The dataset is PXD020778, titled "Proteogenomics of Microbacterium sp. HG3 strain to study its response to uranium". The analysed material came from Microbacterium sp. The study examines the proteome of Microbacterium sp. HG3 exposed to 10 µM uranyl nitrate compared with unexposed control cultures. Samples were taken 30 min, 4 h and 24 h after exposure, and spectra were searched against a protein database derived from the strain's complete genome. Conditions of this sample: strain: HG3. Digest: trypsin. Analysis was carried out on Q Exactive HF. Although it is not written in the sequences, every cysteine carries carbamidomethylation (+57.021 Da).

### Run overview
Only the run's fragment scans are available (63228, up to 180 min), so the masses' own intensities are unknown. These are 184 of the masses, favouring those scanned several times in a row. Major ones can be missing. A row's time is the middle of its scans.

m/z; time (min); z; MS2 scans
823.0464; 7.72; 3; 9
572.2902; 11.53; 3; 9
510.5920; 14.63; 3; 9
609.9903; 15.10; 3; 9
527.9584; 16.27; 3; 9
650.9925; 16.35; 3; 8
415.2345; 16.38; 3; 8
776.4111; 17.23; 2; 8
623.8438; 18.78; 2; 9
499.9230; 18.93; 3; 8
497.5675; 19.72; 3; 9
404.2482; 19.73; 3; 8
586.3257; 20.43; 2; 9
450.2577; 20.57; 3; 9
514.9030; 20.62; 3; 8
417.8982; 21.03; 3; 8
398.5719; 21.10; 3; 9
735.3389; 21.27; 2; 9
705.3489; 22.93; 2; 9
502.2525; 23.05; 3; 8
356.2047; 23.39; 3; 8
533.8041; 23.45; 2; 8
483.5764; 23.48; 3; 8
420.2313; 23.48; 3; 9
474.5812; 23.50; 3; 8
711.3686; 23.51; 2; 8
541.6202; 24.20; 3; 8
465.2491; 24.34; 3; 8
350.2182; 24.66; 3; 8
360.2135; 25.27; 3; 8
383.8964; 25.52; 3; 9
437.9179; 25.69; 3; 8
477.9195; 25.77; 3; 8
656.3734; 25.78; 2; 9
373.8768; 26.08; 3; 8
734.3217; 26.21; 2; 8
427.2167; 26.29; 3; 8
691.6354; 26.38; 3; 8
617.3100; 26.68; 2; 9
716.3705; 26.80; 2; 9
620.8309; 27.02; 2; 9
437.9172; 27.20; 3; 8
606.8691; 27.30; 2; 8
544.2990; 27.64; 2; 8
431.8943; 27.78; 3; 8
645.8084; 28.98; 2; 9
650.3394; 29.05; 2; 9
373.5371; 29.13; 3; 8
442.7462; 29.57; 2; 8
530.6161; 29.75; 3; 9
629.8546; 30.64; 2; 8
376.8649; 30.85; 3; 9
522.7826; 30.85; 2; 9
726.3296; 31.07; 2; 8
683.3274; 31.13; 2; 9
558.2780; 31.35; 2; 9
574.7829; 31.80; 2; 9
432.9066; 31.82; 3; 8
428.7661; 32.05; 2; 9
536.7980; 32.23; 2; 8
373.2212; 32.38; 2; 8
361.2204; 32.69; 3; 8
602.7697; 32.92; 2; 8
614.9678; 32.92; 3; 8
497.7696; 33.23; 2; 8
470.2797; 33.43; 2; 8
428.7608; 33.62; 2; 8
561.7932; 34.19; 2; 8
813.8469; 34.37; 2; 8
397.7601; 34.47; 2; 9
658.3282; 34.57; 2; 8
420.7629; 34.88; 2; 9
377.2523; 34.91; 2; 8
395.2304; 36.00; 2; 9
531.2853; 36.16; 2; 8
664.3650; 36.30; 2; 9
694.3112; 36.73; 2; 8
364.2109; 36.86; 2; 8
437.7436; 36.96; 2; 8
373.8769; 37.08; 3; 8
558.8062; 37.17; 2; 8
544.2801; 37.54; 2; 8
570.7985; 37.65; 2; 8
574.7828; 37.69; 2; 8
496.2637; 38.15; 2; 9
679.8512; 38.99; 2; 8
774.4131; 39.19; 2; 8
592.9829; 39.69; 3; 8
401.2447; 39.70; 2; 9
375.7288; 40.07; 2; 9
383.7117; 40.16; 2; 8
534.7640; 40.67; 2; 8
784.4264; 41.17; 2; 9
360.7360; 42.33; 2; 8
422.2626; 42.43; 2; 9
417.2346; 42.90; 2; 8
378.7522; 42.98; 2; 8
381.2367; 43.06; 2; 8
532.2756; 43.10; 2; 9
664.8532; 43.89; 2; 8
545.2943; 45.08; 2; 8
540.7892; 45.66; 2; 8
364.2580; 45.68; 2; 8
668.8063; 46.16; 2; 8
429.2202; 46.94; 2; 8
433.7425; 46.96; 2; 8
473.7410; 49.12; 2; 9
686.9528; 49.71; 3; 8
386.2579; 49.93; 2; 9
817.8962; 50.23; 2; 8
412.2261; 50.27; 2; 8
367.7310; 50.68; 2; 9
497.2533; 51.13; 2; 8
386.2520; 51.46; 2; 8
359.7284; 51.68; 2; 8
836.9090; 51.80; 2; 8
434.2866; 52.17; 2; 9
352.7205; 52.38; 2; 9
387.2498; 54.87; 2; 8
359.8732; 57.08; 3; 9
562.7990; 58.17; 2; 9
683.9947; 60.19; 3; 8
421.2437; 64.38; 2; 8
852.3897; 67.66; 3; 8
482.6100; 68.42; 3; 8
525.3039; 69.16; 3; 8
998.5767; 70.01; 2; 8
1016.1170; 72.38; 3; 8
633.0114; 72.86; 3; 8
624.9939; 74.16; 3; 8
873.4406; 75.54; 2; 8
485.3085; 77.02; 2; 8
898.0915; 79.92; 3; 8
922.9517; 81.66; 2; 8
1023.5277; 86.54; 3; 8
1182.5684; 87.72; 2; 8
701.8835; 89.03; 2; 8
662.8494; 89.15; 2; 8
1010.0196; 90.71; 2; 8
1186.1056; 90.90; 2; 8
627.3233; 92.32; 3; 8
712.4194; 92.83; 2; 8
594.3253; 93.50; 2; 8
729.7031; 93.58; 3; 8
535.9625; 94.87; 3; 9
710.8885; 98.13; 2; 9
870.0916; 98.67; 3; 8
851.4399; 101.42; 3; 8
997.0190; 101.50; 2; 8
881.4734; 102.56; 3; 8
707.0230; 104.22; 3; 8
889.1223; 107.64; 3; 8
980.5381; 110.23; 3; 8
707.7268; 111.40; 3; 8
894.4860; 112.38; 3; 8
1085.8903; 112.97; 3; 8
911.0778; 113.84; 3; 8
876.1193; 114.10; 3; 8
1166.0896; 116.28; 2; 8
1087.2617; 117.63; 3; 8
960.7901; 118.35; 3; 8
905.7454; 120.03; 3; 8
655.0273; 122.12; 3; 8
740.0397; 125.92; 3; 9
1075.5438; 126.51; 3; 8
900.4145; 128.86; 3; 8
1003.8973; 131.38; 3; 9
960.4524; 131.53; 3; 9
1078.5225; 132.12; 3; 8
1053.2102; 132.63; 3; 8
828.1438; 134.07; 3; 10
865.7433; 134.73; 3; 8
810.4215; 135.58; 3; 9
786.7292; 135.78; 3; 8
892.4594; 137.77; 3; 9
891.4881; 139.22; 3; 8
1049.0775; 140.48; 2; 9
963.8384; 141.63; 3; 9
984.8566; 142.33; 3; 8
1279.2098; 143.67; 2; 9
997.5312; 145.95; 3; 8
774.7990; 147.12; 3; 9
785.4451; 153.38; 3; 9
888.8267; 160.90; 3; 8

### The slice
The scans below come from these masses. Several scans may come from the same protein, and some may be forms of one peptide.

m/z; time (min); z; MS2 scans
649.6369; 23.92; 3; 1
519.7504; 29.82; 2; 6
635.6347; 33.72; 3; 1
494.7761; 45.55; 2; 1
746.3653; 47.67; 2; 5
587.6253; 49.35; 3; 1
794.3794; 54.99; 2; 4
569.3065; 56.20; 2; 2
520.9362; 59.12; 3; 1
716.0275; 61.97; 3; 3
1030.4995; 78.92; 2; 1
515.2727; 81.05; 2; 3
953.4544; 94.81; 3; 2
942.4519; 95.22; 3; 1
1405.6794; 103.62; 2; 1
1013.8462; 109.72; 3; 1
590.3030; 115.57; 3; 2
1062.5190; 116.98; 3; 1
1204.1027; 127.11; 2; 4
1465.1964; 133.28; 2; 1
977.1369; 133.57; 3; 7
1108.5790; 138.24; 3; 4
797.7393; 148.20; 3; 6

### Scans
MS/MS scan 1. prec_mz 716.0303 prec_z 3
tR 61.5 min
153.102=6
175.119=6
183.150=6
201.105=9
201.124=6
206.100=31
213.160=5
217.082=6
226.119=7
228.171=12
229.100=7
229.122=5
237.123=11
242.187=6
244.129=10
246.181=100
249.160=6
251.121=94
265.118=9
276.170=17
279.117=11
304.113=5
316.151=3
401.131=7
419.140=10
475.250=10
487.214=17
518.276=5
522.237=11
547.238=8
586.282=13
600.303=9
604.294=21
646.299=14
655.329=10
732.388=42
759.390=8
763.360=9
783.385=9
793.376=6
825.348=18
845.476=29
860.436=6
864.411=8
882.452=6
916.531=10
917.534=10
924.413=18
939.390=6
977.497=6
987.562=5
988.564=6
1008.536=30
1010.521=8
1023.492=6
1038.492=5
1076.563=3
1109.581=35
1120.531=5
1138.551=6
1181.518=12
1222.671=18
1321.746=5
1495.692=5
Possible peptides:
1) MFKDSSEVLTYIKENDVK: firm, 99%
Source protein: Type I glutamate--ammonia ligase (glnA, A0ACD4BAB0, Microbacterium maritypicum)
Peak annotations:
213.16  int(VL)
217.08  int(SE)
228.17  y2-H2O
229.12  y4-H2O 2+
237.12  int(TY-CO)
242.19  int(IK)
244.13  int(KD)
246.18  y2
251.12  a2
265.12  int(TY)
276.17  int(FK)
279.12  b2
304.11  int(SSE)
316.15  int(SEV)
419.14  int(DSSE)
475.25  y4
487.21  int(KEND)
522.24  b4
586.28  y5-H2O
604.29  y5
732.39  y6
825.35  b7
845.48  y7
924.41  b8
1008.54  y8
1109.58  y9
1120.53  b10-H2O
1138.55  b10
1222.67  y10
1321.75  y11

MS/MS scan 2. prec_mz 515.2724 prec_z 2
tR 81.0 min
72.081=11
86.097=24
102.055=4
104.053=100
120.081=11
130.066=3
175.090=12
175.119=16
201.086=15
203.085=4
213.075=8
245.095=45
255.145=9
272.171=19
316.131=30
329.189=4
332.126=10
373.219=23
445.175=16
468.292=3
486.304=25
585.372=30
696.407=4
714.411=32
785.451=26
Possible peptides:
1) [+42.0106]-AMAEVLTPR: firm, 99%
Peak annotations:
72.08  imm. V
86.10  imm. L/I
102.06  imm. E
104.05  imm. M
175.09  int(MA-CO)
175.12  y1
201.09  int(AE)
203.09  int(MA)
245.10  b2
255.15  y2-NH3
272.17  y2
316.13  b3
332.13  int(MAE)
373.22  y3
445.18  b4
468.29  y4-H2O
486.30  y4
585.37  y5
696.41  y6-H2O
714.41  y6
785.45  y7

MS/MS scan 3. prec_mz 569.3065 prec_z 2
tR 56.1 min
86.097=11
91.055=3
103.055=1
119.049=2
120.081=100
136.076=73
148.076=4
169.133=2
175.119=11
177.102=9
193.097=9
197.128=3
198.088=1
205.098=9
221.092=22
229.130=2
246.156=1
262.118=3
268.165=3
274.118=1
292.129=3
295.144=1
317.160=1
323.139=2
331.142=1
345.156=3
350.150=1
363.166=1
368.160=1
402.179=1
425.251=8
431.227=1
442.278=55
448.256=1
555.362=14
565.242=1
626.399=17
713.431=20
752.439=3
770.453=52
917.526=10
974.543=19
Possible peptides:
1) YGFGSAIPVAR: firm, 99%
Peak annotations:
86.10  imm. L/I
120.08  imm. F
136.08  imm. Y
169.13  int(PV-CO)
175.12  y1
177.10  int(GF-CO)
193.10  a2
197.13  int(PV)
205.10  int(GF)
221.09  b2
229.13  y2-NH3
246.16  y2
262.12  int(GFG)
268.17  int(PVA)
274.12  int(FGS-H2O)
292.13  int(FGS)
350.15  b3-H2O
363.17  int(FGSA)
368.16  b3
425.25  y4-NH3
442.28  y4
555.36  y5
565.24  b6-H2O
626.40  y6
713.43  y7
752.44  y8-H2O
770.45  y8
917.53  y9
974.54  y10

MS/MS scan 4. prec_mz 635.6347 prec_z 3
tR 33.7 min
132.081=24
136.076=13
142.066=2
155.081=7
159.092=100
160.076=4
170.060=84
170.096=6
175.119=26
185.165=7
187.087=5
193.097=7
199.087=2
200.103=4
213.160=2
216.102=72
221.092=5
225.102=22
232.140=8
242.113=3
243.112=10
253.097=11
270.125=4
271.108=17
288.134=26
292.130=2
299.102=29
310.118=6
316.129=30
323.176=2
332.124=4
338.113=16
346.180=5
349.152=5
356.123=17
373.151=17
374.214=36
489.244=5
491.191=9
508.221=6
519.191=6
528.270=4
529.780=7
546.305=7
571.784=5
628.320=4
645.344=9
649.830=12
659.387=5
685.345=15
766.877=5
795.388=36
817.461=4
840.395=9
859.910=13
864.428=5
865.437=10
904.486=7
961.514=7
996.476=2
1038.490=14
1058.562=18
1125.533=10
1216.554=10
Possible peptides:
1) WEGYAGVSPTPDRDQAR: firm, 99%
Peak annotations:
136.08  imm. Y
159.09  imm. W
175.12  y1
193.10  int(GY-CO)
200.10  int(QA)
221.09  int(GY)
288.13  a2
292.13  int(GYA)
316.13  b2
323.18  y5 2+
349.15  int(GYAG)
373.15  b3
374.21  y3
489.24  y4
528.27  y9 2+
571.78  y10 2+
628.32  y5-NH3
645.34  y5
649.83  y12 2+
685.35  y13 2+
766.88  y14 2+
795.39  y15 2+
840.40  y7-NH3
859.91  y16 2+
1038.49  y9-NH3
1125.53  y10-NH3
Likely also present: LVPGSGTITVNGR, charge 2, m/z 635.86; its peaks: b2 213.16, y2 232.14, y6 659.39, y9 904.49, y10 961.51, y11 1058.56

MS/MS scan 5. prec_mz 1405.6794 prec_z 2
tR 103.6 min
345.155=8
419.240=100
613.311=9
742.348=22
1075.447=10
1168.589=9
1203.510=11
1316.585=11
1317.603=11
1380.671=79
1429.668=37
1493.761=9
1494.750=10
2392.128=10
Possible peptides:
1) GFASIHESDMQLIPDVTTAYVDPFR with an M+1 precursor: good, 90%
Source protein: Type I glutamate--ammonia ligase (glnA, A0ACD4BAB0, Microbacterium maritypicum)
Peak annotations:
345.16  b4-H2O
419.24  y3
613.31  b6
742.35  b7
1075.45  b10
1168.59  y10
1203.51  b11
1316.59  b12
1380.67  y12
1429.67  b13
1493.76  y13

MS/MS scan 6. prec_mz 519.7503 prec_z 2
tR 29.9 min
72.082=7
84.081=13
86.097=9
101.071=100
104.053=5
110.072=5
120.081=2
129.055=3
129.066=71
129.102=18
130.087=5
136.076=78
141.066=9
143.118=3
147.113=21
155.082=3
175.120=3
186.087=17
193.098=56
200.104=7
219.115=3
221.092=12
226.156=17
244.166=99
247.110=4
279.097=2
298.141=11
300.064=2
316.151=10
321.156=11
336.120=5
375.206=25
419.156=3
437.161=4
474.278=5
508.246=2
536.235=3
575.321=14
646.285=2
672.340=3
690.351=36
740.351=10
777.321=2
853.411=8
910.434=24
Possible peptides:
1) GAGYDTVMPK: firm, 99%
Peak annotations:
72.08  imm. V
84.08  imm. K-NH3
101.07  a2
104.05  imm. M
129.07  b2
129.10  y1-H2O
130.09  y1-NH3
136.08  imm. Y
147.11  y1
186.09  b3
193.10  int(GY-CO)
221.09  int(GY)
226.16  y2-H2O
244.17  y2
279.10  int(YD)
298.14  int(DTV-H2O)
316.15  int(DTV)
336.12  int(GYD)
375.21  y3
474.28  y4
575.32  y5
646.29  b7-H2O
672.34  y6-H2O
690.35  y6
777.32  b8-H2O
853.41  y7
910.43  y8

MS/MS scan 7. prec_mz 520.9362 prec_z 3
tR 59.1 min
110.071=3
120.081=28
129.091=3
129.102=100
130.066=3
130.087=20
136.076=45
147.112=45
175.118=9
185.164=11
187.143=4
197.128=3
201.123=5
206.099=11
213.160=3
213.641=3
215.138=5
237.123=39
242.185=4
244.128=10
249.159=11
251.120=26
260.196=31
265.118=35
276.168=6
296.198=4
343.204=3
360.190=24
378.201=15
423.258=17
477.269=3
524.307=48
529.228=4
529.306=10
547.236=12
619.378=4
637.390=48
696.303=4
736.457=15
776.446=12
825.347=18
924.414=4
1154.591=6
Relative to scan 1, the neutral mass is about 585.28 Da lighter. Shared peaks include scan 1's b7 and b8. Moved by the same mass: scan 1's y7 to 260.20 (y2 here), y8 to 423.26 (y3 here), y9 to 524.31 (y4 here), y10 to 637.39 (y5 here), y11 to 736.46 (y6 here).
Possible peptides:
1) MFKDSSEVLTYIK: firm, 99%
Source protein: Type I glutamate--ammonia ligase (glnA, A0ACD4BAB0, Microbacterium maritypicum)
Peak annotations:
120.08  imm. F
129.10  y1-H2O
130.09  y1-NH3
136.08  imm. Y
147.11  y1
185.16  int(VL-CO)
187.14  int(LT-CO)
197.13  int(LT-H2O)
213.16  int(VL)
215.14  int(LT)
237.12  int(TY-CO)
242.19  y2-H2O
244.13  int(KD)
251.12  a2
260.20  y2
265.12  int(TY)
276.17  int(FK)
360.19  int(LTY-H2O)
378.20  int(LTY)
423.26  y3
477.27  int(VLTY)
524.31  y4
619.38  y5-H2O
637.39  y5
696.30  b6
736.46  y6
825.35  b7
924.41  b8
1154.59  y10

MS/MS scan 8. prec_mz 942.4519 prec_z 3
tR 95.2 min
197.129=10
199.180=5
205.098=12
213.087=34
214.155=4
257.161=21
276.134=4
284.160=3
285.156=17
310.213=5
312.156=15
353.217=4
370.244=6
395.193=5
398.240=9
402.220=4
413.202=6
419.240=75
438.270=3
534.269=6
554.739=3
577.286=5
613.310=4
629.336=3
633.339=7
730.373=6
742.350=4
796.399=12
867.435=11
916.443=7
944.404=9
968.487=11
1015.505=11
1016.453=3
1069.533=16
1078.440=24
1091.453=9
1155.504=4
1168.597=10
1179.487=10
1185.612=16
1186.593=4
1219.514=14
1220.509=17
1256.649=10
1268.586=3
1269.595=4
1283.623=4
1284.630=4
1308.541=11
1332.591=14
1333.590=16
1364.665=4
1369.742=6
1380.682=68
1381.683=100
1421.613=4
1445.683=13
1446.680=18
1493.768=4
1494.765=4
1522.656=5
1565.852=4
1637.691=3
Possible peptides:
1) GFASIHESDM[+15.9949]QLIPDVTTAYVDPFR: firm, 99%
Source protein: Type I glutamate--ammonia ligase (glnA, A0ACD4BAB0, Microbacterium maritypicum)
Peak annotations:
205.10  b2
213.09  int(PD)
276.13  b3
312.16  int(PDV)
402.22  y3-NH3
413.20  int(PDVT)
419.24  y3
534.27  y4
613.31  b6
633.34  y5
742.35  b7
796.40  y6
867.44  y7
944.40  b9
968.49  y8
1069.53  y9
1091.45  b10
1155.50  b11-CH4SO
1168.60  y10
1219.51  b11
1220.51  b11 isotope
1268.59  b12-CH4SO
1269.60  b12-CH4SO isotope
1283.62  y11
1284.63  y11 isotope
1332.59  b12
1333.59  b12 isotope
1380.68  y12
1381.68  b13-CH4SO
1445.68  b13
1446.68  b13 isotope
1493.77  y13
1494.77  y13 isotope
Likely also present: YGVPVLAGIVADTPEEVR, charge 2, m/z 943.01; its peaks: y6 730.37, y8 916.44, y9 1015.51, y11 1185.61, y12 1256.65, y13 1369.74, y15 1565.85

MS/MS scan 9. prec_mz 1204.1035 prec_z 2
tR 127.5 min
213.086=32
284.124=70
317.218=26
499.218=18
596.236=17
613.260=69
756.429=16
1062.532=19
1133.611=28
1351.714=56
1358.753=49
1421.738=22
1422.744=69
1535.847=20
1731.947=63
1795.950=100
Possible peptides:
1) APDASGNPYLAFAAQLM[+15.9949]AGLDGIK: tentative, 45%
2) APDASGNPYLAFAAQLM[+15.9949]AGIDGIK: speculative, 15%
The sequence fits with Ile and with Leu.
Source protein: Type I glutamate--ammonia ligase (glnA, A0ACD4BAB0, Microbacterium maritypicum), if the peptide is right
Peak annotations, taking the likeliest candidate:
284.12  b3
317.22  y3
499.22  b6
596.24  b7-NH3
613.26  b7
756.43  y8-CH4SO
1062.53  y21 2+
1421.74  y14

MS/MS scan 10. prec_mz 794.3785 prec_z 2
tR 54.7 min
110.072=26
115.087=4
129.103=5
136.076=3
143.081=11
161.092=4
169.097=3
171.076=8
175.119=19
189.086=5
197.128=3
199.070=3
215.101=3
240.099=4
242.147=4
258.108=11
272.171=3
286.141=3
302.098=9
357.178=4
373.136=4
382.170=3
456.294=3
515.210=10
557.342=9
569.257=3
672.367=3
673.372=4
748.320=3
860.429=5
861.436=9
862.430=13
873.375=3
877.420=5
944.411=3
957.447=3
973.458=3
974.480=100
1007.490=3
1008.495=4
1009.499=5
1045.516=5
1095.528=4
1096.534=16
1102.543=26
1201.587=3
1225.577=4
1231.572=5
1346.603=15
Possible peptides:
1) AAVDEGAPPTIMMER: firm, 99%
Peak annotations:
115.09  a2
143.08  b2
169.10  int(AP)
175.12  y1
215.10  int(VD)
240.10  int(EGA-H2O)
242.15  b3
258.11  int(EGA)
286.14  int(AVD)
302.10  int(DEG)
357.18  b4
373.14  int(DEGA)
877.42  y7
957.45  y8-NH3
974.48  y8
1045.52  y9
1102.54  y10
1231.57  y11
1346.60  y12
Likely also present: TSSSESFGMDTPLAR, charge 2, m/z 793.36; its peaks: b2 189.09, y4 456.29, y5 557.34, y6 672.37, y8 860.43, y9 1007.49

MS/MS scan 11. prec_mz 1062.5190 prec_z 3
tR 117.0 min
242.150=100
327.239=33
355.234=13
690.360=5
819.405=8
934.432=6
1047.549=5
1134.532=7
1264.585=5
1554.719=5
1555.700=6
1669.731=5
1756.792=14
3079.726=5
Possible peptides:
1) LGALPLSGDNGAHLISDYQESLDEMAEAIR: good, 90%
Source protein: Cardiolipin synthase (cls, A0AAJ6AQ24, Microbacterium maritypicum)
Peak annotations:
242.15  b3
327.24  a4
355.23  b4
690.36  y6
819.41  y7
934.43  y8
1134.53  y10
1554.72  y13
1669.73  y14
1756.79  y15

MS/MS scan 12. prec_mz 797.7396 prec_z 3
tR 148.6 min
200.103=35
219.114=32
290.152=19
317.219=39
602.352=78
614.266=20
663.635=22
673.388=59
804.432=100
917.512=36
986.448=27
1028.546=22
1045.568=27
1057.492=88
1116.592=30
Possible peptides:
1) APDASGNPYLAFAAQLMAGLDGIK: fair, 65%
2) APDASGNPYLAFAAQLMAGIDGIK: speculative, 20%
The sequence fits with Ile and with Leu.
Source protein: Type I glutamate--ammonia ligase (glnA, A0ACD4BAB0, Microbacterium maritypicum)
Peak annotations, taking the likeliest candidate:
200.10  int(AQ)
219.11  int(AF)
290.15  int(AFA)
317.22  y3
602.35  y6
673.39  y7
804.43  y8
917.51  y9
986.45  b10
1028.55  y10-NH3
1045.57  y10
1057.49  b11
1116.59  y11

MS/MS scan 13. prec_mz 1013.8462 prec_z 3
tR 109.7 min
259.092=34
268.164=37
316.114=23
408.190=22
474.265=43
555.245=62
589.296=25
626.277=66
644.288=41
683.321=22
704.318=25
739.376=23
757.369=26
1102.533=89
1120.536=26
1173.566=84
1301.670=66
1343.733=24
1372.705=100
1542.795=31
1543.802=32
Possible peptides: none found
Several fragments fit a peptide of similar m/z: GTEEGVAIGPLIDEDAVAKAGELVDDAVER, charge 3, m/z 1013.51; its peaks: y4 474.27, y5 589.30, b7 644.29, y6 704.32, b8 757.37, y10 1102.53, y12 1301.67, y13 1372.71

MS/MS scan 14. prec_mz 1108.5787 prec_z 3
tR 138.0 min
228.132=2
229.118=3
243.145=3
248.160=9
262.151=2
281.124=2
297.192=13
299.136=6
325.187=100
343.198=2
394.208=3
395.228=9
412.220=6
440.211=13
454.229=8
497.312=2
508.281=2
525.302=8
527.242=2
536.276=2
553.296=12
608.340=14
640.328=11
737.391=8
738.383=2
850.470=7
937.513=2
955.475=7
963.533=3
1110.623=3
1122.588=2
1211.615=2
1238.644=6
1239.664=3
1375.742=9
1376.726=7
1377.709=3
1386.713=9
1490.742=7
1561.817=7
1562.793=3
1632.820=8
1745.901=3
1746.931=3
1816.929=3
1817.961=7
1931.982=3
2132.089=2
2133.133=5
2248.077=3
Possible peptides:
1) DIPQVPNSLLDSLDALAADHQFLLEGGVFTK: firm, 99%
Source protein: Type I glutamate--ammonia ligase (glnA, A0ACD4BAB0, Microbacterium maritypicum)
Peak annotations:
229.12  b2
248.16  y2
281.12  int(PNS-H2O)
299.14  int(PNS)
325.19  int(PQV)
395.23  y3
412.22  int(PNSL)
454.23  b4
525.30  a5
536.28  b5-NH3
553.30  b5
608.34  y6
640.33  int(PNSLLD)
737.39  y7
850.47  y8
963.53  y9
1110.62  y10
1375.74  y12
1377.71  y26-NH3 2+
1490.74  y13
1561.82  y14
1632.82  y15
1745.90  y16
1816.93  y17
1931.98  y18
2132.09  y20

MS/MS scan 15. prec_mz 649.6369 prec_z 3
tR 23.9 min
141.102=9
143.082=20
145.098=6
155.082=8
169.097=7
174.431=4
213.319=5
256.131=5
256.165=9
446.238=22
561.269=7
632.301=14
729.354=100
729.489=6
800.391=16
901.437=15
Possible peptides:
1) AAIEDSESATATAPADSSPR: good, 90%
Peak annotations:
141.10  int(AP-CO)
143.08  b2
169.10  int(AP)
256.17  b3
446.24  y4
561.27  y5
632.30  y6
729.35  y7
800.39  y8
901.44  y9

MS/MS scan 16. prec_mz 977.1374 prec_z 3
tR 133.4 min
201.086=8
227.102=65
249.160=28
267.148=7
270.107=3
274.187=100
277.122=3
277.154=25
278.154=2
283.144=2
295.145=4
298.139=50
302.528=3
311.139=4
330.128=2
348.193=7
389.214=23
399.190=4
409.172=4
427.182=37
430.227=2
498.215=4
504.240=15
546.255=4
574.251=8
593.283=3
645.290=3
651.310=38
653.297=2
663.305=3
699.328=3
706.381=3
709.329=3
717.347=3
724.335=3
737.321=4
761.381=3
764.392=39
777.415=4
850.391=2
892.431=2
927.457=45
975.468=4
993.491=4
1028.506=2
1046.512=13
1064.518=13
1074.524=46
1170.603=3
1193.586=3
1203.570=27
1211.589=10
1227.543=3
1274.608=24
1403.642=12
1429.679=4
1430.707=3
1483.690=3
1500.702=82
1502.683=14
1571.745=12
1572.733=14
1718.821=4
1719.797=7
Possible peptides:
1) YLASTGIADTAFFAPEAEFYIFDDVR: firm, 99%
Source protein: a variant or close relative of Type I glutamate--ammonia ligase (glnA, A0ACD4BAB0, Microbacterium maritypicum)
Peak annotations:
201.09  int(EA)
227.10  int(PE)
249.16  a2
267.15  int(FF-CO)
274.19  y2
277.15  b2
283.14  int(FY-CO)
295.15  int(FF)
298.14  int(APE)
311.14  int(FY)
330.13  int(EAE)
348.19  b3
389.21  y3
427.18  int(PEAE)
504.24  y4
574.25  int(PEAEF)
651.31  y5
706.38  b7
764.39  y6
777.42  b8
892.43  b9
927.46  y7
975.47  b10-H2O
993.49  b10
1046.51  b11-H2O
1064.52  b11
1074.52  y8
1193.59  b12-H2O
1203.57  y9
1211.59  b12
1274.61  y10
1403.64  y11
1483.69  y12-NH3
1500.70  y12
1571.75  y13
1718.82  y14

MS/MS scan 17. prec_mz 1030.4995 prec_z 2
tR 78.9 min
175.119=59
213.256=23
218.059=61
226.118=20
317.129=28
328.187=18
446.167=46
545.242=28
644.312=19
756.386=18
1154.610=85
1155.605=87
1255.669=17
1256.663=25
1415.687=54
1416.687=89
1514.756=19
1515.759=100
Possible peptides:
1) GCVEVVCTPQAIIEQAER with an M+1 precursor: good, 85%
Peak annotations:
175.12  y1
218.06  b2
226.12  int(PQ)
317.13  b3
328.19  int(VEV)
446.17  b4
545.24  b5
644.31  b6
1154.61  y10
1155.61  y10 isotope
1255.67  y11
1256.66  y11 isotope
1415.69  y12
1416.69  y12 isotope
1514.76  y13
1515.76  y13 isotope

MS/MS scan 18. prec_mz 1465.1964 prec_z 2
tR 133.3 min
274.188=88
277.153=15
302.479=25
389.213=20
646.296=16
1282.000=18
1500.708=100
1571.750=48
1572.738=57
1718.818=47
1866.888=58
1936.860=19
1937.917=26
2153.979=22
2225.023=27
Same neutral mass as scan 16, at another charge and at about the same time. The peaks in common include that scan's b2, y2, y3, y12, y13 and y14.
Possible peptides:
1) YLASTGIADTAFFAPEAEFYIFDDVR: tentative, 60%
Source protein: a variant or close relative of Type I glutamate--ammonia ligase (glnA, A0ACD4BAB0, Microbacterium maritypicum), if the peptide is right
Peak annotations:
274.19  y2
277.15  b2
389.21  y3
1500.71  y12
1571.75  y13
1718.82  y14

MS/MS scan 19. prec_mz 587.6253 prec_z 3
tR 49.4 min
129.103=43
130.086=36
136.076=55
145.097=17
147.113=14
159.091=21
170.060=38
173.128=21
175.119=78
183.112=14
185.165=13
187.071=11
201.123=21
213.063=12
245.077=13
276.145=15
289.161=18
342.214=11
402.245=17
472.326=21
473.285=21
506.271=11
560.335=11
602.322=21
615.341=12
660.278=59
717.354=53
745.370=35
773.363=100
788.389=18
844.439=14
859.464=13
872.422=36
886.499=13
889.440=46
Possible peptides:
1) RAMEDGIVTADEALGGR: firm, 99%
Peak annotations:
173.13  int(VT-CO)
175.12  y1
183.11  int(VT-H2O)
187.07  int(AD)
201.12  int(VT)
245.08  int(ED)
289.16  y3
402.25  y4
473.29  y5
602.32  y6
660.28  b6
717.35  y7
745.37  a7
773.36  b7
788.39  y8
844.44  a8
872.42  b8
889.44  y9

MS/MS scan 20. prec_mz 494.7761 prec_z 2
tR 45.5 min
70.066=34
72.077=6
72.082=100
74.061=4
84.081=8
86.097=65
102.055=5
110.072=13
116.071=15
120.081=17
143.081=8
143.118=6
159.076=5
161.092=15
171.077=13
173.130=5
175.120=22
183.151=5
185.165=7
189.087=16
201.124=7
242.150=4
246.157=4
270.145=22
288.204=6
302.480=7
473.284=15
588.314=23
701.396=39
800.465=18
Possible peptides:
1) STVLDNLAR: firm, 99%
Source protein: Cardiolipin synthase (cls, A0AAJ6AQ24, Microbacterium maritypicum)
Peak annotations:
72.08  imm. V
74.06  imm. T
86.10  imm. L/I
161.09  a2
171.08  b2-H2O
173.13  int(TV-CO)
175.12  y1
189.09  b2
201.12  int(TV)
246.16  y2
270.15  b3-H2O
473.28  y4
588.31  y5
701.40  y6
800.47  y7

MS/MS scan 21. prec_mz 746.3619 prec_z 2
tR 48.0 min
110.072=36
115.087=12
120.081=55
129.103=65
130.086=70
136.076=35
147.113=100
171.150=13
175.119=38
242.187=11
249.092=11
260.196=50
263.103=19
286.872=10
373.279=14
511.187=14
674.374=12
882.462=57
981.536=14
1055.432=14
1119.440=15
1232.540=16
Possible peptides:
1) FDTM[+15.9949]VHAADDILK: firm, 99%
Source protein: Type I glutamate--ammonia ligase (glnA, A0ACD4BAB0, Microbacterium maritypicum)
Peak annotations:
110.07  imm. H
120.08  imm. F
129.10  y1-H2O
130.09  y1-NH3
147.11  y1
242.19  y2-H2O
249.09  int(TM[+15.9949])
260.20  y2
263.10  b2
373.28  y3
511.19  b4
674.37  y6
882.46  y8
981.54  y9
1119.44  b10
1232.54  b11

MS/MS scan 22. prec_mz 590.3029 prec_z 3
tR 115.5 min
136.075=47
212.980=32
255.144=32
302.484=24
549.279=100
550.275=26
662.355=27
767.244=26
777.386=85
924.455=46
Possible peptides:
1) EASTLVMLFDIYNPR: tentative, 45%
2) EASTLVMIFDIYNPR: tentative, 45%
The sequence fits with Ile and with Leu.
Source protein: Type I glutamate--ammonia ligase (glnA, A0ACD4BAB0, Microbacterium maritypicum)
Peak annotations, taking the likeliest candidate:
136.08  imm. Y
255.14  y2-NH3
549.28  y4
662.36  y5
777.39  y6
924.46  y7

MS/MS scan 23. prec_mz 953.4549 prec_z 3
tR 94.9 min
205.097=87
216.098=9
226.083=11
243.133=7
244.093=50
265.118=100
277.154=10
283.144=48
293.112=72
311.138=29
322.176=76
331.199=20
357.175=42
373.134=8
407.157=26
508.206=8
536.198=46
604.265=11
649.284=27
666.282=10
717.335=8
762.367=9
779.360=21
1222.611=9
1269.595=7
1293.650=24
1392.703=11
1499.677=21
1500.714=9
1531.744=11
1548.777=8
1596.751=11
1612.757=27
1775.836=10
Possible peptides:
1) YENEILPM[+15.9949]AQRPHPFEYELYFGV: good, 90%
Source protein: Type I glutamate--ammonia ligase (glnA, A0ACD4BAB0, Microbacterium maritypicum)
Peak annotations:
205.10  int(FG)
216.10  int(EN-CO)
226.08  int(EN-H2O)
243.13  int(EI)
244.09  int(EN)
265.12  a2
277.15  int(LY)
283.14  int(YF-CO)
293.11  b2
311.14  int(YF)
322.18  y3
357.18  int(NEI)
373.13  int(ENE)
407.16  b3
508.21  a4
536.20  b4
649.28  b5
762.37  b6
779.36  int(PFEYEL)

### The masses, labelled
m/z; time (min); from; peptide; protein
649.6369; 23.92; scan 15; AAIEDSESATATAPADSSPR; -
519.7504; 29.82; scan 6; GAGYDTVMPK; -
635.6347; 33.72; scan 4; WEGYAGVSPTPDRDQAR; -
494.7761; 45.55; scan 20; STVLDNLAR; cls
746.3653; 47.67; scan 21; FDTM[+15.9949]VHAADDILK; glnA
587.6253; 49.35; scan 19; RAMEDGIVTADEALGGR; -
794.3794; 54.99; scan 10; AAVDEGAPPTIMMER; -
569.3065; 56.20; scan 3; YGFGSAIPVAR; -
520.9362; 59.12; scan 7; MFKDSSEVLTYIK; glnA
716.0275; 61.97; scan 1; MFKDSSEVLTYIKENDVK; glnA
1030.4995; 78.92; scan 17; GCVEVVCTPQAIIEQAER with an M+1 precursor; -
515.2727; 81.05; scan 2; [+42.0106]-AMAEVLTPR; -
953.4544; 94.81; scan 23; YENEILPM[+15.9949]AQRPHPFEYELYFGV; glnA
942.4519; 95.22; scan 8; GFASIHESDM[+15.9949]QLIPDVTTAYVDPFR; glnA
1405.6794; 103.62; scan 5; GFASIHESDMQLIPDVTTAYVDPFR with an M+1 precursor; glnA
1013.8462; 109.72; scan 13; unknown; -
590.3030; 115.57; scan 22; EASTLVMLFDIYNPR (I or L uncertain); glnA
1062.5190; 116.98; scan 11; LGALPLSGDNGAHLISDYQESLDEMAEAIR; cls
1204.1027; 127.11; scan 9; APDASGNPYLAFAAQLM[+15.9949]AGLDGIK (only a guess); glnA, if the peptide is right
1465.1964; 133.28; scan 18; YLASTGIADTAFFAPEAEFYIFDDVR (uncertain); a variant or close relative of glnA, if the peptide is right
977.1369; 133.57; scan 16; YLASTGIADTAFFAPEAEFYIFDDVR; a variant or close relative of glnA
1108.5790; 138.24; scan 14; DIPQVPNSLLDSLDALAADHQFLLEGGVFTK; glnA
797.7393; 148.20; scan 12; APDASGNPYLAFAAQLMAGLDGIK (I or L uncertain); glnA

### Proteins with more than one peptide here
- Scans 1, 5, 7, 8, 12, 14, 16, 21, 22 and 23: 9 peptides of Type I glutamate--ammonia ligase (glnA, A0ACD4BAB0, Microbacterium maritypicum) or of its close relatives. Scans 9 and 18 may belong here too.
- Scans 11 and 20: 2 peptides of Cardiolipin synthase (cls, A0AAJ6AQ24, Microbacterium maritypicum). These scans cover residues 109-138 and 472-480 of its 486 residues.